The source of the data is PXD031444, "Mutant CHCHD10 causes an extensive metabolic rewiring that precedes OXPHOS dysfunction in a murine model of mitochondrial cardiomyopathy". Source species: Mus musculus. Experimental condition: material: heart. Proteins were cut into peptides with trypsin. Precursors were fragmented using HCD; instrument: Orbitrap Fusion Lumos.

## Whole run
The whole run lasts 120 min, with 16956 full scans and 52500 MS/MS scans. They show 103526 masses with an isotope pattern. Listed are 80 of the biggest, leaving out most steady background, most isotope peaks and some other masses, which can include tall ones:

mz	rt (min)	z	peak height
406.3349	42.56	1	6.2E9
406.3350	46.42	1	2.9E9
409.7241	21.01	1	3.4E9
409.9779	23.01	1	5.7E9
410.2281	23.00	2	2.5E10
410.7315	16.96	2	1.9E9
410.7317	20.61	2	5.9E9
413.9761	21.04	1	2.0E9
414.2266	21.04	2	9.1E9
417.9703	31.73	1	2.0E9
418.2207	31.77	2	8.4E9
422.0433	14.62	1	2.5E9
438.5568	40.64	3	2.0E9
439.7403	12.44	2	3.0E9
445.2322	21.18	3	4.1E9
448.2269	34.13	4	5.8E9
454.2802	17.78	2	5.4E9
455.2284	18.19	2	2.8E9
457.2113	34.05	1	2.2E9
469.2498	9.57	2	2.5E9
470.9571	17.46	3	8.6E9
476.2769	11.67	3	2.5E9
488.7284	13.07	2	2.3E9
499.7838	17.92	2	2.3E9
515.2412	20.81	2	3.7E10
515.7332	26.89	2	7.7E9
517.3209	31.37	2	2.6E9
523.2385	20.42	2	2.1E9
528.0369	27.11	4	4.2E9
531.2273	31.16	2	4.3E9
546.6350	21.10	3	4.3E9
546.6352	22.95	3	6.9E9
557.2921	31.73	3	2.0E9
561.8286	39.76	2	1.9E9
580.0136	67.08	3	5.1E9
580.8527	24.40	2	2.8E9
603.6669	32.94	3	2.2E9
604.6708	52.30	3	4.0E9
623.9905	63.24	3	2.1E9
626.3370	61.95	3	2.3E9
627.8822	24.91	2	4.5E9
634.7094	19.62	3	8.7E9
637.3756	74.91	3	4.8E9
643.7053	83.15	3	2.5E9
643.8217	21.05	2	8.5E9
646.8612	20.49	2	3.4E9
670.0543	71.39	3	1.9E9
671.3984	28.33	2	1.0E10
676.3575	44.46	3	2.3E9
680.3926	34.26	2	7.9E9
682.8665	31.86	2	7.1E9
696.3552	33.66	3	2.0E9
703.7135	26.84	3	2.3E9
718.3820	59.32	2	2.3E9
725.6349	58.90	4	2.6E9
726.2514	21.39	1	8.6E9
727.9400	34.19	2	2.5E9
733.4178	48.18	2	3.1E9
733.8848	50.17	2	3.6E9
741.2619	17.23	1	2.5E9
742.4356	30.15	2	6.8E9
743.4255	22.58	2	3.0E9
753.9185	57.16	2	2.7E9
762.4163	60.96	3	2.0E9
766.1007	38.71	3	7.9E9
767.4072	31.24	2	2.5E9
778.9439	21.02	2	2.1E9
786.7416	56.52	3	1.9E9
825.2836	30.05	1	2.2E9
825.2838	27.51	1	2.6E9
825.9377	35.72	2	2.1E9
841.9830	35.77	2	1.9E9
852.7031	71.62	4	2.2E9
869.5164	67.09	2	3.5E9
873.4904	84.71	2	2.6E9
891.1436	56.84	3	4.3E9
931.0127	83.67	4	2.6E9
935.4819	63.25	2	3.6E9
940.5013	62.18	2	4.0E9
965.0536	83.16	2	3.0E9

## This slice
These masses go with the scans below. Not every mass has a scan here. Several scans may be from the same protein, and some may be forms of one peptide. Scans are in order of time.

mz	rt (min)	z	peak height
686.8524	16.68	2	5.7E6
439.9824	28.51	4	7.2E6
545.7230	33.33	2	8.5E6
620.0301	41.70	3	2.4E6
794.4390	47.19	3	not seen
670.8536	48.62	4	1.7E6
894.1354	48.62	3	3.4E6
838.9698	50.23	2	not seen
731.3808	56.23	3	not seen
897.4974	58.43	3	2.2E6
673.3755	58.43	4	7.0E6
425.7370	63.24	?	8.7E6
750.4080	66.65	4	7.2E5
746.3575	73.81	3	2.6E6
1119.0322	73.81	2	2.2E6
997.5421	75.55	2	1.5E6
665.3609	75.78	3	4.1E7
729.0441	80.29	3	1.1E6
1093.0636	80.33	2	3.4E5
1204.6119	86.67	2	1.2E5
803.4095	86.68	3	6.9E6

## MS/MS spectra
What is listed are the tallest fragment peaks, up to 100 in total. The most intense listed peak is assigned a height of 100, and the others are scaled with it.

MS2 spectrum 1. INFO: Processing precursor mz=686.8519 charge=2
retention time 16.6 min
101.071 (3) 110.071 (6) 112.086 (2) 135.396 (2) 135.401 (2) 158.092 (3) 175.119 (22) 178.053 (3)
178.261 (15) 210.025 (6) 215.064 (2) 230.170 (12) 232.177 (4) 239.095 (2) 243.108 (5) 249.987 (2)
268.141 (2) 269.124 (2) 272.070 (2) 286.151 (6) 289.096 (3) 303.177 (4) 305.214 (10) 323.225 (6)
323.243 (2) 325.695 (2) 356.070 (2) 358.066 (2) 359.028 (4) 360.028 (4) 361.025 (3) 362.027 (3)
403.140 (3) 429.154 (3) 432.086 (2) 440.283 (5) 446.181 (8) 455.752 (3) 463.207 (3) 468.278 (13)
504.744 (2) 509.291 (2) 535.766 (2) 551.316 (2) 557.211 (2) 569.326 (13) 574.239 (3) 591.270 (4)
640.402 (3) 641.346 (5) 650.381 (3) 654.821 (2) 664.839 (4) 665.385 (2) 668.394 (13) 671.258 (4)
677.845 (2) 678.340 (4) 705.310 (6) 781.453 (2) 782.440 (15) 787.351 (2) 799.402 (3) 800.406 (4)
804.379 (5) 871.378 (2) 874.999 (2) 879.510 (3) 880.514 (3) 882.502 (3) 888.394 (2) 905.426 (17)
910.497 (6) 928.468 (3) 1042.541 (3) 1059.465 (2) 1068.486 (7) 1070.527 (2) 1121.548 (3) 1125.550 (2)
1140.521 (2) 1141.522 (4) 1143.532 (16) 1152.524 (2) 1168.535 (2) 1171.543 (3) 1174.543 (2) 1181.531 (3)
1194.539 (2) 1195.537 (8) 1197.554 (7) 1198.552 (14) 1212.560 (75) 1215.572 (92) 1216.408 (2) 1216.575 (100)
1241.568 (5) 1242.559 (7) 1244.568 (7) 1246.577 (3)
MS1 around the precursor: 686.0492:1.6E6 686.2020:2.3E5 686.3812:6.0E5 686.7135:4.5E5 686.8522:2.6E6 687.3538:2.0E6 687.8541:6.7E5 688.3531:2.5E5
Fragment annotation: {"175.119": "y1", "905.426": "y7", "782.440": "b4", "668.394": "b3", "468.278": "b1", "569.326": "b2", "305.214": "whole tag", "446.181": "y3-NH3", "910.497": "b5", "286.151": "y2-NH3", "705.310": "y5", "804.379": "y6", "440.283": "a1", "303.177": "y2", "591.270": "y4", "678.340": "p-NH3²⁺", "158.092": "y1-NH3", "640.402": "a3", "403.140": "NQC(cam) internal", "882.502": "a5", "574.239": "y4-NH3", "650.381": "b3-H2O", "101.071": "imm(Q)", "463.207": "y3", "551.316": "b2-H2O", "112.086": "imm(R-NH3)", "1070.527": "b6", "888.394": "y7-NH3", "787.351": "y6-NH3", "677.845": "p-H2O²⁺"}
Ranking:
  (tmtpro)-YTVNQC(cam)QR | high, 99%

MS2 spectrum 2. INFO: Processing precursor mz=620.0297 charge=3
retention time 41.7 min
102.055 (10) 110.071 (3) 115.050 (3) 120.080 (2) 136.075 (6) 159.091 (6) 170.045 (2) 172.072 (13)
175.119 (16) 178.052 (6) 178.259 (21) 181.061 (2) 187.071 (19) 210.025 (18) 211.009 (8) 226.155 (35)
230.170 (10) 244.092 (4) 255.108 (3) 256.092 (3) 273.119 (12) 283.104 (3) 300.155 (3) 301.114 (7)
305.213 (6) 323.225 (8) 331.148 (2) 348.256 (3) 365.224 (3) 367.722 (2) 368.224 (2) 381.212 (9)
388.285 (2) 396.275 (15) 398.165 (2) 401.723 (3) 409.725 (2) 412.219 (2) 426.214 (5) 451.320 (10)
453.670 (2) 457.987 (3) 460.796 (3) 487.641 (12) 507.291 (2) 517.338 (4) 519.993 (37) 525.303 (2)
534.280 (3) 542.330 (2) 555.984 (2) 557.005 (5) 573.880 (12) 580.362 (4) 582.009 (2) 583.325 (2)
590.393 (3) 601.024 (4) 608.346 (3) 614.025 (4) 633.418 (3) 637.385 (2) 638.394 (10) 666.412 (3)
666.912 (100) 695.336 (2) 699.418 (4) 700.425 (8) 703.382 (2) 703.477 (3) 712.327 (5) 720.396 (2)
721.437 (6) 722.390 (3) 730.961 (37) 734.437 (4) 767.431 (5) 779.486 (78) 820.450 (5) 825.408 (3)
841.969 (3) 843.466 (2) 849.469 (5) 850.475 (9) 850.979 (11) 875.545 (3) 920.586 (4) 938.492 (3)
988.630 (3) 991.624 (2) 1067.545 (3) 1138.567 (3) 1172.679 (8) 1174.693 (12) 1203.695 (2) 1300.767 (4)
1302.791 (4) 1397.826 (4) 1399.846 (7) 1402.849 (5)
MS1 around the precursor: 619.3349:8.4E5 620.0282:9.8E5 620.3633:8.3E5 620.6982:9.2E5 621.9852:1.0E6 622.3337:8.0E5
Fragment annotation: {"175.119": "y1", "396.275": "y4²⁺", "102.055": "imm(E)", "305.213": "whole tag", "920.586": "y5", "614.025": "p-H2O³⁺", "938.492": "b7", "460.796": "y5²⁺", "348.256": "a1", "720.396": "b5-H2O", "1203.695": "y8-H2O", "120.080": "imm(F)", "991.624": "y6"}
Ranking:
  (tmtpro)-AGFGTEAEK(tmtpro)LAR | very low, 35%
  another sequence or form | medium, 65%

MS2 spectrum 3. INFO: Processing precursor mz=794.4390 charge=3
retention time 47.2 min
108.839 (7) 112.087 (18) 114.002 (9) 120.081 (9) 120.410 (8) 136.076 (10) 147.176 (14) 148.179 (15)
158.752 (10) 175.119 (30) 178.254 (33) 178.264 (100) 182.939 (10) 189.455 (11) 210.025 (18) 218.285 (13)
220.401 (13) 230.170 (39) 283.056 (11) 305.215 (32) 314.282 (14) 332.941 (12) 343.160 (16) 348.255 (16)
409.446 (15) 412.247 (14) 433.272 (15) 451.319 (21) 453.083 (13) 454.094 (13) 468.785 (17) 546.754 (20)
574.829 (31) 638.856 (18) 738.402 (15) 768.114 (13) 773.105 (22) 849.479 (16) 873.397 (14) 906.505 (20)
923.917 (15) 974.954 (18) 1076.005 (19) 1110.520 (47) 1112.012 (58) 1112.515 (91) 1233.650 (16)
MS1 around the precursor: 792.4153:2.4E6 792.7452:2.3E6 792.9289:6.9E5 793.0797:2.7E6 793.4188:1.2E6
Fragment annotation: {"305.215": "whole tag", "574.829": "b8²⁺", "175.119": "y1", "906.505": "y7", "638.856": "b9²⁺", "112.087": "imm(R-NH3)", "468.785": "b6²⁺", "1233.650": "y10", "738.402": "b11²⁺", "412.247": "b5²⁺", "136.076": "imm(Y)"}
Ranking:
  (tmtpro)-RPGHALPDQQALQVVYER | fairly high, 90%

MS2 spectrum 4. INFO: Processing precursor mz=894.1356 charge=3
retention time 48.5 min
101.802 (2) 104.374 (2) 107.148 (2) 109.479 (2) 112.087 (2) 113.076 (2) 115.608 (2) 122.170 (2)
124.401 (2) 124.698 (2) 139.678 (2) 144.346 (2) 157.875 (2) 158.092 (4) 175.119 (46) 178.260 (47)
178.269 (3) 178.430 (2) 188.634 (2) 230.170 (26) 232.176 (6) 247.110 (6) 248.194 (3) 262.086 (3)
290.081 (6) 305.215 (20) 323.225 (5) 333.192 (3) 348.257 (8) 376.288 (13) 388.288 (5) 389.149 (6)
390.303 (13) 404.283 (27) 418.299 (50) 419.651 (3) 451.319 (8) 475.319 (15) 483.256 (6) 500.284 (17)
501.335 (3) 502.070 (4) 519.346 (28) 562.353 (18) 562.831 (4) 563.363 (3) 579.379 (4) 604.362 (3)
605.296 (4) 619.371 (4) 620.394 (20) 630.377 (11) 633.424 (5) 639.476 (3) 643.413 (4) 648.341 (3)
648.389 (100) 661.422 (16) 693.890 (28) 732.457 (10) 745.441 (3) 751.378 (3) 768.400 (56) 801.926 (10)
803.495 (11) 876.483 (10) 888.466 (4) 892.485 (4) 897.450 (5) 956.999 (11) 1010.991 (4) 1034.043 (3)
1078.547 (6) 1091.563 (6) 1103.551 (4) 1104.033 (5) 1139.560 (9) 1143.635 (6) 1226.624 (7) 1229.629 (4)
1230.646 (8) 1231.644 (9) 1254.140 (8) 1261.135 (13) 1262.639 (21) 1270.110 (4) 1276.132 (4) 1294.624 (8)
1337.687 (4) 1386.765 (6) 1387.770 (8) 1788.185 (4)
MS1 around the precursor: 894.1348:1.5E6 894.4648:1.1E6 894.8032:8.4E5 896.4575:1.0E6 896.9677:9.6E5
Fragment annotation: {"768.400": "y7", "175.119": "y1", "693.890": "y10²⁺", "404.283": "b1", "305.215": "whole tag", "562.353": "b3", "500.284": "y4", "661.422": "b4", "475.319": "b2", "376.288": "a1", "956.999": "b13²⁺", "803.495": "b6", "801.926": "y12²⁺", "732.457": "b5", "1294.624": "b10", "1387.770": "y10+i", "1386.765": "y10", "1078.547": "b8", "483.256": "y4-NH3", "633.424": "a4", "897.450": "y8", "619.371": "GK(tmtpro)E internal", "888.466": "p-NH3³⁺", "892.485": "b12²⁺", "158.092": "y1-NH3", "643.413": "b4-H2O", "1103.551": "y18²⁺", "1034.043": "b15²⁺", "751.378": "y7-NH3", "112.087": "imm(R-NH3)"}
Ranking:
  (tmtpro)-VASVAAC(cam)DTDGK(tmtpro)EPGNPLDR | high, 99%

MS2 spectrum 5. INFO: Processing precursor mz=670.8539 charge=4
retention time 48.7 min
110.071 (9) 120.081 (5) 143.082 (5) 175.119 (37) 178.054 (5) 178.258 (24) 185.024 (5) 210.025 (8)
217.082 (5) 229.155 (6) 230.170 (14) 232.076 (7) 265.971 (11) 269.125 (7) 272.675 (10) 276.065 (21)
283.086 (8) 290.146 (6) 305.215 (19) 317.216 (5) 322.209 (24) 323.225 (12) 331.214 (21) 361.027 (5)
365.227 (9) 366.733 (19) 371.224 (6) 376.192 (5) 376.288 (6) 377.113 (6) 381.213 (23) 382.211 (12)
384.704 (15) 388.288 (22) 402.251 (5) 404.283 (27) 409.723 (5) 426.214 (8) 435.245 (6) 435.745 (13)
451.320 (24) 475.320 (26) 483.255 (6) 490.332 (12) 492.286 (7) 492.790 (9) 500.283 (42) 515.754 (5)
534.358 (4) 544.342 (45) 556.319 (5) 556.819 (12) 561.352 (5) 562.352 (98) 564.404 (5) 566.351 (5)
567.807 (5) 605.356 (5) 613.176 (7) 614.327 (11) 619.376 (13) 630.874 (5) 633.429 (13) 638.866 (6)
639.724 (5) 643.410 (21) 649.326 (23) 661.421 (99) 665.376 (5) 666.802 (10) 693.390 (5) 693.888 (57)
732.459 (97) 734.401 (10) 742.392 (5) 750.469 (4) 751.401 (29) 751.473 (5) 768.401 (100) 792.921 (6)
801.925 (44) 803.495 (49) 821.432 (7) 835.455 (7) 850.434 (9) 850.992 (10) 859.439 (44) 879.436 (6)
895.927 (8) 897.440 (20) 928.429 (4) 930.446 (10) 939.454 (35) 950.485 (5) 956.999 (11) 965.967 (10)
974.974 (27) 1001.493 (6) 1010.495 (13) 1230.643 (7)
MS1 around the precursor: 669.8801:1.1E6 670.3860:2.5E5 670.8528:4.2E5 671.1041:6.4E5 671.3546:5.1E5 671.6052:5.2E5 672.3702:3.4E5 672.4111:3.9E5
The same neutral mass as scan 4, in a different charge state and at about the same time. The peaks in common include scan 4's b6, b13²⁺, y1, y4, y7, y8, y10²⁺ and y12²⁺.
Fragment annotation: {"768.401": "y7", "661.421": "b4", "562.352": "b3", "732.459": "b5", "693.888": "y10²⁺", "803.495": "b6", "544.342": "b3-H2O", "801.925": "y12²⁺", "859.439": "y13²⁺", "500.283": "y4", "175.119": "y1", "939.454": "y14²⁺", "751.401": "y11²⁺", "404.283": "b1", "974.974": "y15²⁺", "475.320": "b2", "643.410": "b4-H2O", "276.065": "C(cam)D internal", "897.440": "y8", "305.215": "whole tag", "384.704": "y7²⁺", "633.429": "a4", "619.376": "GK(tmtpro)E internal", "1010.495": "y16²⁺", "382.211": "GNPL internal", "490.332": "GK(tmtpro) internal", "956.999": "b13²⁺", "614.327": "y5", "734.401": "DGK(tmtpro)E internal", "930.446": "y14-H2O²⁺", "965.967": "y15-H2O²⁺", "850.434": "y13-H2O²⁺", "269.125": "PGN internal", "232.076": "AC(cam) internal", "376.288": "a1", "377.113": "C(cam)DT internal", "879.436": "y8-H2O", "792.921": "y12-H2O²⁺", "1001.493": "y16-H2O²⁺", "483.255": "y4-NH3", "290.146": "y2", "665.376": "y9²⁺", "217.082": "DT internal", "605.356": "DGK(tmtpro) internal", "376.192": "y7-NH3²⁺", "742.392": "y11-H2O²⁺", "143.082": "AA internal", "534.358": "a3"}
Ranking:
  (tmtpro)-VASVAAC(cam)DTDGK(tmtpro)EPGNPLDR | high, 99%

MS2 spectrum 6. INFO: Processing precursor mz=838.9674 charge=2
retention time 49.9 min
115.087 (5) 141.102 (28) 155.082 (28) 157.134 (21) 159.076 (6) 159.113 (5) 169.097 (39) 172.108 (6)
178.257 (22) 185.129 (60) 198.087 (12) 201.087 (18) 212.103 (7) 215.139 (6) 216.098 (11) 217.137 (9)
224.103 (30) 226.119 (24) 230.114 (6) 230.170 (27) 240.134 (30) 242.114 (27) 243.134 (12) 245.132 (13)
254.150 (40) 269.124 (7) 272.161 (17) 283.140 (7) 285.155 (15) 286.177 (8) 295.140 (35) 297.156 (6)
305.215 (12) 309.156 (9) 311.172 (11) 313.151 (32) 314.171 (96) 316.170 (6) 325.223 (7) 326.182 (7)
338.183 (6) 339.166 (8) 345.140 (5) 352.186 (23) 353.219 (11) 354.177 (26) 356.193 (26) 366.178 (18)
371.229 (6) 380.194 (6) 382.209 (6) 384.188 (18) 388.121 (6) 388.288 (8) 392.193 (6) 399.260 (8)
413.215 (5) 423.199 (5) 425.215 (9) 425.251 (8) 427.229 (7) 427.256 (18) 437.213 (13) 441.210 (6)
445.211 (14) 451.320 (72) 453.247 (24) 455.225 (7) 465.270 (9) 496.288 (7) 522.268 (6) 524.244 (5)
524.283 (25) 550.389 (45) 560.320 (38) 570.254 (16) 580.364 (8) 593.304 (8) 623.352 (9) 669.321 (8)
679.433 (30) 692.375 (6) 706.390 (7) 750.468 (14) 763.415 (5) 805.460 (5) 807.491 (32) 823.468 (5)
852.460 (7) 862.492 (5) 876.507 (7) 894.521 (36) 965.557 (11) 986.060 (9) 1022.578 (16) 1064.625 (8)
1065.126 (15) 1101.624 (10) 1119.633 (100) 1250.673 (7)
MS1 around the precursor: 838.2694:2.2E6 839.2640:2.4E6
Fragment annotation: {"1119.633": "y9", "314.171": "b3", "451.320": "y1", "185.129": "b2", "550.389": "y2", "560.320": "y9²⁺", "894.521": "y6", "313.151": "PGAS internal", "807.491": "y5", "679.433": "y3", "226.119": "PGA internal", "157.134": "a2", "427.256": "b4", "1022.578": "y8", "750.468": "y4", "445.211": "AELM internal", "305.215": "whole tag", "198.087": "GAS-H2O internal", "965.557": "y7", "216.098": "GAS internal", "1101.624": "y9-H2O", "286.177": "a3", "399.260": "a4", "876.507": "y6-H2O", "1250.673": "y10", "441.210": "PGASGA internal", "345.140": "SGAE internal"}
Ranking:
  IAELMPGASGAEVK(tmtpro) | high, 99%

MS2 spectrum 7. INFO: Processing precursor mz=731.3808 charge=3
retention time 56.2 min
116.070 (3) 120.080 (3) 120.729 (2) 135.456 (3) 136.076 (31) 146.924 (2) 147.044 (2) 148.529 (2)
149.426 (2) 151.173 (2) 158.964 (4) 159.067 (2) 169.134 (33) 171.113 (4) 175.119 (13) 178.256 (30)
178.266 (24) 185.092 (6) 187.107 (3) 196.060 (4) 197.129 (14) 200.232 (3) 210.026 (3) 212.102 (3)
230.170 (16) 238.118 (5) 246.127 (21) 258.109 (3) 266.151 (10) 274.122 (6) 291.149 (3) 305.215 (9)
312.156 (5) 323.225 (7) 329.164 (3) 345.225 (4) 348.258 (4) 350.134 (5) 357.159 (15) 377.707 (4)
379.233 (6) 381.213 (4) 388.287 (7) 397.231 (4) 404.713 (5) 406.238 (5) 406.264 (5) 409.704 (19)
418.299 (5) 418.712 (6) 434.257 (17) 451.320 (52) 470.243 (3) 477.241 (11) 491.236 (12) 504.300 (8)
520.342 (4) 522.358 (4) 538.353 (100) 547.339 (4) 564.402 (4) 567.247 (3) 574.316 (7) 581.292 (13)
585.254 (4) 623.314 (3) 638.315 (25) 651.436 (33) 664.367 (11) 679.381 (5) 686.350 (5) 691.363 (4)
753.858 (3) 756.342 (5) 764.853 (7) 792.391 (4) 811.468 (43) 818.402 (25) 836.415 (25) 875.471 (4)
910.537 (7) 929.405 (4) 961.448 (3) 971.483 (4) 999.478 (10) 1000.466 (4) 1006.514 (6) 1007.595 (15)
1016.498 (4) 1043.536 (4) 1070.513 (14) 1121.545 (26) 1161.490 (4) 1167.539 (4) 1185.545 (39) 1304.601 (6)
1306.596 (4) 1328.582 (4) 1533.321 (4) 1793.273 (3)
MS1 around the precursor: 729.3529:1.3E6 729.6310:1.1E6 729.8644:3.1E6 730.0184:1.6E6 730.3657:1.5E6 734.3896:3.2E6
Fragment annotation: {"538.353": "y2", "451.320": "y1", "811.468": "y4", "1185.545": "b8", "651.436": "y3", "169.134": "PV-CO internal", "136.076": "imm(Y)", "1121.545": "b8-CH4SO", "638.315": "b3", "836.415": "b5", "818.402": "b5-H2O", "246.127": "C(cam)L-CO internal", "434.257": "b1", "357.159": "PVC(cam) internal", "1007.595": "y6", "1070.513": "b7", "197.129": "PV internal", "581.292": "b2", "999.478": "b6", "305.215": "whole tag", "504.300": "y6²⁺", "910.537": "y5", "574.316": "b3-CH4SO", "274.122": "C(cam)L internal", "1006.514": "b7-CH4SO", "406.238": "y4²⁺", "312.156": "DPV internal", "350.134": "YAD internal", "406.264": "a1", "520.342": "y2-H2O", "971.483": "a6", "1167.539": "b8-H2O", "397.231": "y4-H2O²⁺", "470.243": "PVC(cam)L internal"}
Ranking:
  (tmtpro)-EM(ox)GPTYADPVC(cam)LSK(tmtpro) | high, 99%

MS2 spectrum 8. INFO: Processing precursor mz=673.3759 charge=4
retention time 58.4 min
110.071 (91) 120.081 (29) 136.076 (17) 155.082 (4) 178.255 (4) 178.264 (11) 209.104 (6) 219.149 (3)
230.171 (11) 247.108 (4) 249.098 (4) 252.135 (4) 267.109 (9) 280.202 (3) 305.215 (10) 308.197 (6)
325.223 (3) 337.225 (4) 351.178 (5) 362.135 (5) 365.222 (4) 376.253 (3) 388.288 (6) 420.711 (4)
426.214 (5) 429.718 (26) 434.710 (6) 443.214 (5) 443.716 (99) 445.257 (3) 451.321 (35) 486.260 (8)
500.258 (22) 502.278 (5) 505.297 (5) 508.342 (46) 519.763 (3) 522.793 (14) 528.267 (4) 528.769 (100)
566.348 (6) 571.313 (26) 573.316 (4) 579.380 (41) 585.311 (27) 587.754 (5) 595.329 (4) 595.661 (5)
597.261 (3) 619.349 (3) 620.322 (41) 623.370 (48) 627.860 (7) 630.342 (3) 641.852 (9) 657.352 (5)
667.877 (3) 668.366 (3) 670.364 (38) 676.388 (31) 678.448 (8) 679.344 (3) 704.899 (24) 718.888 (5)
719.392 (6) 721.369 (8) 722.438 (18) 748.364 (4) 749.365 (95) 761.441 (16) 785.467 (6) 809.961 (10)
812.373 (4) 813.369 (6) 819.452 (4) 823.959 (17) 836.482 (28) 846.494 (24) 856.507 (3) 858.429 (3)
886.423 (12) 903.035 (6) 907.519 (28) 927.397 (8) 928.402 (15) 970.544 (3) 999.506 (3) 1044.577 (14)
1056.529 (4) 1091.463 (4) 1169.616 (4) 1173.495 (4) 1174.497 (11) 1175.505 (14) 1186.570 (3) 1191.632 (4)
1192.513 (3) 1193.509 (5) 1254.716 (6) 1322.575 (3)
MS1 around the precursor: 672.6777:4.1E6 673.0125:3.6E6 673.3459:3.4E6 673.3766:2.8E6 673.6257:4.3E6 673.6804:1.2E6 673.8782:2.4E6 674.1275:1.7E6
Fragment annotation: {"528.769": "b7²⁺", "443.716": "b5²⁺", "749.365": "b4", "110.071": "imm(H)", "623.370": "y3", "620.322": "b3", "670.364": "b10²⁺", "451.321": "y1", "676.388": "y10²⁺", "836.482": "y5", "907.519": "y6", "585.311": "b8²⁺", "704.899": "y11²⁺", "846.494": "y14²⁺", "500.258": "b6²⁺", "722.438": "y4", "823.959": "b13²⁺", "761.441": "y12²⁺", "522.793": "y7²⁺", "1044.577": "y7", "886.423": "b5", "305.215": "whole tag", "641.852": "b9²⁺", "267.109": "EH internal", "721.369": "a4", "627.860": "y9²⁺", "434.710": "b5-H2O²⁺", "1254.716": "y9", "903.035": "y15²⁺", "566.348": "y2", "308.197": "PPI internal", "719.392": "b11²⁺+i", "209.104": "HA internal", "595.661": "b14³⁺+i", "505.297": "b2", "718.888": "b11²⁺", "252.135": "GPP internal", "155.082": "GP internal", "1169.616": "b8", "819.452": "y5-NH3", "365.222": "LGPP internal", "595.329": "b14³⁺", "249.098": "EH-H2O internal", "1056.529": "b7", "376.253": "b1", "667.877": "y10-NH3²⁺", "619.349": "y9-NH3²⁺", "999.506": "b6", "858.429": "a5", "519.763": "b7-H2O²⁺", "445.257": "y6-H2O²⁺"}
Ranking:
  (tmtpro)-AEDEHLGILGPPIHANVGDK(tmtpro) | high, 99%

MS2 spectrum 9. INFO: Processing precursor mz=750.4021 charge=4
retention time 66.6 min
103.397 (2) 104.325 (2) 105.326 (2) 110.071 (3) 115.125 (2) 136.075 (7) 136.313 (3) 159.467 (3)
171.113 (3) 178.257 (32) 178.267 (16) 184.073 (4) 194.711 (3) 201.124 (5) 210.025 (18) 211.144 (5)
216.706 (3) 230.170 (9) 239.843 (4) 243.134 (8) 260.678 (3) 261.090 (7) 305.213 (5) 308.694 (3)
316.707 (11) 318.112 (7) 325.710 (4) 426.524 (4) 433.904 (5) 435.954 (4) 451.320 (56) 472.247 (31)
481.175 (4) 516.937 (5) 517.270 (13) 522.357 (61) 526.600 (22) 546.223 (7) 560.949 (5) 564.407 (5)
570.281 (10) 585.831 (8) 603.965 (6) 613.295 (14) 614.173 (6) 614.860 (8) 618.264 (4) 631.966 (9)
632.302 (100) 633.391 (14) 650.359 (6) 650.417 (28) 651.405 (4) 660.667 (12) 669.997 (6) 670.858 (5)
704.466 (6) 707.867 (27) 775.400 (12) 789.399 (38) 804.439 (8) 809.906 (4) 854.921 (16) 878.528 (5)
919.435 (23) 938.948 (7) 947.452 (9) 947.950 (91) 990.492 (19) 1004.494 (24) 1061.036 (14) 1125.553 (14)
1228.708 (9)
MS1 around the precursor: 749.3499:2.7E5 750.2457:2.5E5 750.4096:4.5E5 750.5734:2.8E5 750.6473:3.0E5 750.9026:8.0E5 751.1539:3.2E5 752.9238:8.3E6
Fragment annotation: {"632.302": "b14³⁺", "947.950": "b14²⁺", "522.357": "y2", "451.320": "y1", "789.399": "b11²⁺", "472.247": "b10³⁺", "650.417": "y3", "707.867": "b10²⁺", "1004.494": "b15²⁺", "919.435": "b13²⁺", "526.600": "b11³⁺", "854.921": "b12²⁺", "1061.036": "b16²⁺", "1125.553": "b17²⁺", "633.391": "y3-NH3", "613.295": "b13³⁺", "570.281": "b12³⁺", "585.831": "b8²⁺", "243.134": "EL internal", "938.948": "b14-H2O²⁺", "318.112": "MEG internal", "261.090": "ME internal", "136.075": "imm(Y)", "650.359": "b9²⁺", "669.997": "b15³⁺", "878.528": "y5", "305.213": "whole tag", "433.904": "b9³⁺", "325.710": "y3²⁺", "481.175": "YMEG internal", "171.113": "GI internal", "110.071": "imm(H)"}
Ranking:
  (tmtpro)-RGATELTHEDYMEGILEVQAK(tmtpro) | high, 99%

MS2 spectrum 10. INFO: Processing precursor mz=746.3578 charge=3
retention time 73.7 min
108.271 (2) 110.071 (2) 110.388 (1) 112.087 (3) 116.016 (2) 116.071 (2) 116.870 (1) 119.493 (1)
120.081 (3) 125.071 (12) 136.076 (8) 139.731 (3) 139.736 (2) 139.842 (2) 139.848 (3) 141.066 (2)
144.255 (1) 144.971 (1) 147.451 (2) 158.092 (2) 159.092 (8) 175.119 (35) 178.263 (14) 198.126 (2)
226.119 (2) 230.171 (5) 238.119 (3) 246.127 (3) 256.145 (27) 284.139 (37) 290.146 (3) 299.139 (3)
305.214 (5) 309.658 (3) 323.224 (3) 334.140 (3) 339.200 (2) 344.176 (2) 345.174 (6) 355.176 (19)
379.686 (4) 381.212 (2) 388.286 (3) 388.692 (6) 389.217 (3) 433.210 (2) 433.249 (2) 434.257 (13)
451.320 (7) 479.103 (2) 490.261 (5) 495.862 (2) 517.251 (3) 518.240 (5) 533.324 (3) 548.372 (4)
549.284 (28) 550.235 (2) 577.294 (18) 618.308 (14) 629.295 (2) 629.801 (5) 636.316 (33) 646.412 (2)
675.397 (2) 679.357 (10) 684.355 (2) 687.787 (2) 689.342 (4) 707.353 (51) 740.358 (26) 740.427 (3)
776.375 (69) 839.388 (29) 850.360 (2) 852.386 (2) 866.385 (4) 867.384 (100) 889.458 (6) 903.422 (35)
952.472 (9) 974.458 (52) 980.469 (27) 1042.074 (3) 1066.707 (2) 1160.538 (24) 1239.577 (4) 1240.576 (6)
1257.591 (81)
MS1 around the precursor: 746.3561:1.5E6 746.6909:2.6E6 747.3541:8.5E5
Fragment annotation: {"867.384": "b5", "1257.591": "y10", "974.458": "y8", "707.353": "b4", "284.139": "PW internal", "175.119": "y1", "903.422": "y7", "636.316": "b3", "839.388": "a5", "549.284": "b2", "256.145": "PW-CO internal", "980.469": "b6", "740.358": "y6", "1160.538": "y9", "355.176": "PWA internal", "577.294": "y5", "618.308": "b3-H2O", "434.257": "b1", "679.357": "a4", "952.472": "a6", "136.076": "imm(Y)", "159.092": "imm(W)", "1240.576": "y10-H2O+i", "518.240": "PWAY internal", "490.261": "y4", "305.214": "whole tag", "1239.577": "y10-H2O", "689.342": "b4-H2O", "290.146": "y2", "389.217": "y3", "112.087": "imm(R-NH3)", "629.295": "y10²⁺", "158.092": "y1-NH3"}
Ranking:
  (tmtpro)-EDSAC(cam)IPWAYYSTVDR | high, 99%

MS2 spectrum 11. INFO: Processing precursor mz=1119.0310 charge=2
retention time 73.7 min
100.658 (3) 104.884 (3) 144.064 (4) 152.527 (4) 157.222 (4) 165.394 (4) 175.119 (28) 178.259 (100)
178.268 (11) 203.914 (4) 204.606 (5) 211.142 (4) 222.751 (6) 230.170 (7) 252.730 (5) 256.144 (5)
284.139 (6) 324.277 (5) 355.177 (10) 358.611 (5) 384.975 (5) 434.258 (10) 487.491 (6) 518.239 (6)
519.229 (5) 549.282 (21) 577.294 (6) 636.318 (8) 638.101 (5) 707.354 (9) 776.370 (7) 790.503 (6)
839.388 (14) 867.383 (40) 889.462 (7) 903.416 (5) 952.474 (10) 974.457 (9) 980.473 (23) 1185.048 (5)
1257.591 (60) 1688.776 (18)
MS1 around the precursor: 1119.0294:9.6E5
The same neutral mass as scan 10, in a different charge state and at about the same time. Recurring here: scan 10's b4, b5, b6, y1, y5, y7, y8 and y10.
Fragment annotation: {"1257.591": "y10", "867.383": "b5", "175.119": "y1", "980.473": "b6", "549.282": "b2", "1688.776": "y14", "839.388": "a5", "434.258": "b1", "355.177": "PWA internal", "952.474": "a6", "707.354": "b4", "974.457": "y8", "636.318": "b3", "577.294": "y5", "518.239": "PWAY internal", "284.139": "PW internal", "903.416": "y7", "256.144": "PW-CO internal"}
Ranking:
  (tmtpro)-EDSAC(cam)IPWAYYSTVDR | high, 99%

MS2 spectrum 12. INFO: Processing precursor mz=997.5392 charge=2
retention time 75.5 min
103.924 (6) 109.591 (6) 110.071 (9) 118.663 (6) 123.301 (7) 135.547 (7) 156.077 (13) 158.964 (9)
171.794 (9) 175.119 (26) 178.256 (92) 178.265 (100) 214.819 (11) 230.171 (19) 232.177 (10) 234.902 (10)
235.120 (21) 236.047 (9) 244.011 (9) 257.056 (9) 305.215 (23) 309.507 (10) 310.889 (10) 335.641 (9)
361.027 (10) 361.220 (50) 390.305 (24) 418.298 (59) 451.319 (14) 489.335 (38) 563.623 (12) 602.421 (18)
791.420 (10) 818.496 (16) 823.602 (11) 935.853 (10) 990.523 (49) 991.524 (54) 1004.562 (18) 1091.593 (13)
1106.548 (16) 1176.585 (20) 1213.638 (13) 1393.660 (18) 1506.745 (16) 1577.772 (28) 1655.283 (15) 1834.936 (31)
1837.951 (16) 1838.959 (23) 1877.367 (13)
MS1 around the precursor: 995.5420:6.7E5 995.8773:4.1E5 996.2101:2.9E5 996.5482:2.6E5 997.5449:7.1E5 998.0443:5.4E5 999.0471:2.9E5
Fragment annotation: {"418.298": "b1", "991.524": "y9+i", "361.220": "y3", "990.523": "y9", "489.335": "b2", "175.119": "y1", "390.305": "a1", "305.215": "whole tag", "1176.585": "y11", "602.421": "b3", "1004.562": "b7", "818.496": "b5", "1091.593": "b8"}
Ranking:
  (tmtpro)-LALSEADSLVQSDVSR | high, 99%

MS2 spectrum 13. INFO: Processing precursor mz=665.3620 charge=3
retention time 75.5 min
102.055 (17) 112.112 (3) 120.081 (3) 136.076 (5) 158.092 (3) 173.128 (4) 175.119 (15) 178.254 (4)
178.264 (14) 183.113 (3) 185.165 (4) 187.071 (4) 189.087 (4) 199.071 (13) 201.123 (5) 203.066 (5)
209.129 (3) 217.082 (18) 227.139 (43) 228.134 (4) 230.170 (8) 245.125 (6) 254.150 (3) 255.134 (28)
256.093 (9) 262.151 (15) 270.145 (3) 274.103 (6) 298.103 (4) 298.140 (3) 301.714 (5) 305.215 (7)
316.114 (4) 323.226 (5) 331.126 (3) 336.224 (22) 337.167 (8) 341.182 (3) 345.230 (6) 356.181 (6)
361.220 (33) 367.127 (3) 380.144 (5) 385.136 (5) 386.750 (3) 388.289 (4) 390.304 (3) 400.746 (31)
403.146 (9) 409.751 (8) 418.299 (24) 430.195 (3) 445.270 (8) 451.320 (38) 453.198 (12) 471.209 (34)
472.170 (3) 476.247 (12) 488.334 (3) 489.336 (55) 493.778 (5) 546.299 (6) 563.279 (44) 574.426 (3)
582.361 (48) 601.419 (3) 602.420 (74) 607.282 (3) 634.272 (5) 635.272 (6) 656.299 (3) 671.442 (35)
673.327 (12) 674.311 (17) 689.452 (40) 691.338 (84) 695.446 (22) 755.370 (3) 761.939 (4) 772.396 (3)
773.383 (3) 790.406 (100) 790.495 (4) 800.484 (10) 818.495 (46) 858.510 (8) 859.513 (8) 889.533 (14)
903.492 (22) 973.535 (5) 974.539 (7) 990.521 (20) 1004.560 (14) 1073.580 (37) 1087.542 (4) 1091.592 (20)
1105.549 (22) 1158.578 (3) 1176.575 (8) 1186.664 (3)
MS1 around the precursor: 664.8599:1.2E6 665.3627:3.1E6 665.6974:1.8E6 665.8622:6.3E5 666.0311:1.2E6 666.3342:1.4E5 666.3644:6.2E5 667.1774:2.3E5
Same neutral mass as scan 12, at another charge and at about the same time. Recurring here: scan 12's b2, b3, b5, b7, b8, y1, y3 and y9.
Fragment annotation: {"790.406": "y7", "691.338": "y6", "602.420": "b3", "489.336": "b2", "818.495": "b5", "563.279": "y5", "689.452": "b4", "1073.580": "b8-H2O", "671.442": "b4-H2O", "361.220": "y3", "418.299": "b1", "903.492": "y8", "1105.549": "y10", "1091.592": "b8", "990.521": "y9", "217.082": "SE internal", "674.311": "y6-NH3", "102.055": "imm(E)", "262.151": "y2", "175.119": "y1", "889.533": "b6", "1004.560": "b7", "199.071": "SE-H2O internal", "673.327": "y6-H2O", "476.247": "y4", "800.484": "b5-H2O", "256.093": "ADS-H2O internal", "403.146": "SEAD internal", "337.167": "y6-H2O²⁺", "305.215": "whole tag", "274.103": "ADS internal", "245.125": "y2-NH3", "203.066": "DS internal", "201.123": "LS internal", "316.114": "EAD internal", "228.134": "VQ internal", "173.128": "LS-CO internal", "187.071": "AD internal", "790.495": "a5", "1087.542": "y10-H2O", "189.087": "SE-CO internal", "298.103": "EAD-H2O internal", "183.113": "LS-H2O internal", "331.126": "QSD internal", "772.396": "y7-H2O", "574.426": "a3", "390.304": "a1", "430.195": "VQSD internal", "773.383": "y7-NH3", "1186.664": "b9-H2O", "1158.578": "y11-H2O", "158.092": "y1-NH3"}
Ranking:
  (tmtpro)-LALSEADSLVQSDVSR | high, 99%

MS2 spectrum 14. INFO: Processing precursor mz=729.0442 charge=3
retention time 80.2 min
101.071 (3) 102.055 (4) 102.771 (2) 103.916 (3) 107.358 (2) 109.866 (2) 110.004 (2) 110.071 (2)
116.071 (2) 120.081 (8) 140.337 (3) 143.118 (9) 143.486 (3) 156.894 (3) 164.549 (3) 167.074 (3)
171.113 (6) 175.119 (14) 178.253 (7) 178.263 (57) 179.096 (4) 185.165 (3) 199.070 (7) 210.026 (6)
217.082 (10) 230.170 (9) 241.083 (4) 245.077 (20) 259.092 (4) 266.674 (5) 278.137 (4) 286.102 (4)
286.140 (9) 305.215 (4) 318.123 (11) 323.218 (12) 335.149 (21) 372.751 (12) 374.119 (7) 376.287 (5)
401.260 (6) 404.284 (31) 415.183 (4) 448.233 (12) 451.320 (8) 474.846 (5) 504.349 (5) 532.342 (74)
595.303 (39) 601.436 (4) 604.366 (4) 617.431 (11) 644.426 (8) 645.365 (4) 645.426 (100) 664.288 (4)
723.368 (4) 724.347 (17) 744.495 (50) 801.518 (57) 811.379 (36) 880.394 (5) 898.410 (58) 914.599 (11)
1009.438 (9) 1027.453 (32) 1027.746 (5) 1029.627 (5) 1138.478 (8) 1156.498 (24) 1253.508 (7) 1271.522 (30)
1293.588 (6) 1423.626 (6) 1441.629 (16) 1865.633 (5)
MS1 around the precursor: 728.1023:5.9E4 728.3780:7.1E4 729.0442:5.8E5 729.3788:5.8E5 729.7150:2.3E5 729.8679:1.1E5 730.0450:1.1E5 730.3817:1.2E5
Fragment annotation: {"645.426": "b3", "532.342": "b2", "898.410": "y7", "801.518": "b5", "744.495": "b4", "595.303": "y4", "811.379": "y6", "1027.453": "y8", "404.284": "b1", "1271.522": "y10", "1156.498": "y9", "335.149": "y2", "245.077": "DE internal", "724.347": "y5", "1441.629": "y12", "175.119": "y1", "448.233": "y3", "914.599": "b6", "318.123": "y2-NH3", "617.431": "a3", "217.082": "ES internal", "1009.438": "y8-H2O", "143.118": "GL-CO internal", "286.140": "GLD internal", "1138.478": "y9-H2O", "120.081": "imm(F)", "374.119": "DEE internal", "1253.508": "y10-H2O", "199.070": "ES-H2O internal", "1423.626": "y12-H2O", "171.113": "GL internal", "376.287": "a1", "1029.627": "b7", "880.394": "y7-H2O", "504.349": "a2", "415.183": "GLDE internal", "241.083": "EE-H2O internal", "723.368": "p-NH3³⁺", "259.092": "EE internal", "305.215": "whole tag", "102.055": "imm(E)", "101.071": "imm(Q)"}
Ranking:
  (tmtpro)-VQLVGLDEESSEFIC(cam)R | high, 99%

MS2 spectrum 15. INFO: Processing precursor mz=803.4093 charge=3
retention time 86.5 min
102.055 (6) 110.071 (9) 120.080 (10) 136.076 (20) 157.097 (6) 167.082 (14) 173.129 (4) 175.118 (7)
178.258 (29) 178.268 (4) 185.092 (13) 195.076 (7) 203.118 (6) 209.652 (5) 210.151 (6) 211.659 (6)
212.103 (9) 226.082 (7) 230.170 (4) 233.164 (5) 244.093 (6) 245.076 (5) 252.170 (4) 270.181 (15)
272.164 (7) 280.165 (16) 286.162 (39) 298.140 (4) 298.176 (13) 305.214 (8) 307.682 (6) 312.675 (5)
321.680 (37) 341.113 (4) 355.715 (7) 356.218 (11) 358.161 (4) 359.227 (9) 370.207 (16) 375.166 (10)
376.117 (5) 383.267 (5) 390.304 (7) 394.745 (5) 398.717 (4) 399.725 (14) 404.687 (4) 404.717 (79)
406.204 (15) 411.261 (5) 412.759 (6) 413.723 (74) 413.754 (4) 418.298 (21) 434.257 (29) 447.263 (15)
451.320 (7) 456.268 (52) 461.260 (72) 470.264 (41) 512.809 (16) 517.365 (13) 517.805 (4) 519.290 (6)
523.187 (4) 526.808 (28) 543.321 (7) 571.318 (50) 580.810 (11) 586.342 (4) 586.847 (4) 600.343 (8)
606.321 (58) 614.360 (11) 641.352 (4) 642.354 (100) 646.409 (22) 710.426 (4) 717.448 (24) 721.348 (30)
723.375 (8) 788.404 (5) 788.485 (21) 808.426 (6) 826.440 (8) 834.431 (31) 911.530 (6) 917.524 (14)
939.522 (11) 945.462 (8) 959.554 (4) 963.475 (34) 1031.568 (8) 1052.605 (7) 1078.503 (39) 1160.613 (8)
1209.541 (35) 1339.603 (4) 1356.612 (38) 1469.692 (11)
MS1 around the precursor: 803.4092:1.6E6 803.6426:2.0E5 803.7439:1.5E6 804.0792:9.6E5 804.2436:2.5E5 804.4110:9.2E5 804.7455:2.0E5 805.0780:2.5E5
Fragment annotation: {"642.354": "b3", "404.717": "b5-H2O²⁺", "413.723": "b5²⁺", "461.260": "b6-H2O²⁺", "606.321": "y6", "571.318": "b2", "470.264": "b6²⁺", "286.162": "b2²⁺", "1078.503": "y10", "1356.612": "y12", "321.680": "b3²⁺", "1209.541": "y11", "963.475": "y9", "834.431": "y8", "721.348": "y7", "434.257": "b1", "526.808": "b7²⁺", "280.165": "PSI-H2O internal", "370.207": "b4²⁺", "406.204": "y4", "167.082": "PS-H2O internal", "185.092": "PS internal", "298.176": "PSI internal", "939.522": "b6", "614.360": "a3", "1469.692": "y13", "120.080": "imm(F)", "110.071": "imm(H)", "723.375": "b10²⁺", "305.214": "whole tag", "826.440": "b5", "600.343": "b8²⁺", "945.462": "b14²⁺", "543.321": "a2", "1052.605": "b7", "175.118": "y1", "102.055": "imm(E)", "519.290": "y5", "911.530": "a6", "157.097": "PS-CO internal", "808.426": "b5-H2O", "245.076": "DE internal", "411.261": "PSII internal", "376.117": "MDE internal", "312.675": "b3-H2O²⁺", "517.805": "b7-H2O²⁺", "523.187": "FMDE internal", "358.161": "DEI internal"}
Ranking:
  (tmtpro)-EHAPSIIFMDEIDSIGSSR | high, 99%

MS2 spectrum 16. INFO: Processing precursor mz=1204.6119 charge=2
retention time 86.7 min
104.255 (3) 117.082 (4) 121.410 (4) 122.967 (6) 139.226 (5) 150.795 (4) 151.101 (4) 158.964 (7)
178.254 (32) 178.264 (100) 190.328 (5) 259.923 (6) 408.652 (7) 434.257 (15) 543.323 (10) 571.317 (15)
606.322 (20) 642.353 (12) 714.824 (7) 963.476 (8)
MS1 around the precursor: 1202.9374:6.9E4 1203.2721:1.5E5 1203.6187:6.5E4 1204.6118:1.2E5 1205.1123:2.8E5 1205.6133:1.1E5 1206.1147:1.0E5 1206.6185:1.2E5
Same neutral mass as scan 15, at another charge and at about the same time. The peaks in common include that scan's b1, b2, b3, y6 and y9.
Fragment annotation: {"606.322": "y6", "571.317": "b2", "434.257": "b1", "642.353": "b3", "543.323": "a2", "963.476": "y9"}
Ranking:
  (tmtpro)-EHAPSIIFMDEIDSIGSSR | fairly high, 90%

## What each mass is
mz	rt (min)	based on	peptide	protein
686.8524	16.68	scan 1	(tmtpro)-YTVNQC(cam)QR	Cp
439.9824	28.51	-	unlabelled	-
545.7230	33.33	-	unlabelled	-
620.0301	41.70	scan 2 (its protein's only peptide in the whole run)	(tmtpro)-AGFGTEAEK(tmtpro)LAR (only a guess)	Taok2, if the peptide is right (rests on one peptide)
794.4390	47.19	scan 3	(tmtpro)-RPGHALPDQQALQVVYER	Gga2
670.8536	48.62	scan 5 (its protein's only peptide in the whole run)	(tmtpro)-VASVAAC(cam)DTDGK(tmtpro)EPGNPLDR	Tefm (rests on one peptide)
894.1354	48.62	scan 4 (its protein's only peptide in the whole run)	(tmtpro)-VASVAAC(cam)DTDGK(tmtpro)EPGNPLDR	Tefm (rests on one peptide)
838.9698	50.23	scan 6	IAELMPGASGAEVK(tmtpro)	Psmc5
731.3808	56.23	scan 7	(tmtpro)-EM(ox)GPTYADPVC(cam)LSK(tmtpro)	Cp
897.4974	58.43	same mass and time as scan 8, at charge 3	(tmtpro)-AEDEHLGILGPPIHANVGDK(tmtpro)	Cp
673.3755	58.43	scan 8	(tmtpro)-AEDEHLGILGPPIHANVGDK(tmtpro)	Cp
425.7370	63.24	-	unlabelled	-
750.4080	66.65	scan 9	(tmtpro)-RGATELTHEDYMEGILEVQAK(tmtpro)	Psmc3
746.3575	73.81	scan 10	(tmtpro)-EDSAC(cam)IPWAYYSTVDR	Cp
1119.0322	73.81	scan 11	(tmtpro)-EDSAC(cam)IPWAYYSTVDR	Cp
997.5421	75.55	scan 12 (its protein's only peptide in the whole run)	(tmtpro)-LALSEADSLVQSDVSR	Timm29 (rests on one peptide)
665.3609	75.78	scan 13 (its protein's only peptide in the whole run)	(tmtpro)-LALSEADSLVQSDVSR	Timm29 (rests on one peptide)
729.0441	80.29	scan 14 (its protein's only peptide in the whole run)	(tmtpro)-VQLVGLDEESSEFIC(cam)R	Dcaf7 (rests on one peptide)
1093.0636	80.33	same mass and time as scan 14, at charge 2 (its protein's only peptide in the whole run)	(tmtpro)-VQLVGLDEESSEFIC(cam)R	Dcaf7 (rests on one peptide)
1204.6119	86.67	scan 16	(tmtpro)-EHAPSIIFMDEIDSIGSSR	Psmc5
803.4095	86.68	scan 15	(tmtpro)-EHAPSIIFMDEIDSIGSSR	Psmc5

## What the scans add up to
- Scans 1, 7, 8, 10 and 11: 4 peptides of Ceruloplasmin (Cp, Q61147). These scans cover residues 519-532, 708-715, 795-814 and 865-880 of its 1061 residues.
- Scans 6, 15 and 16: 2 peptides of 26S proteasome regulatory subunit 8 (Psmc5, P62196). These scans cover residues 240-258 and 347-360 of its 406 residues.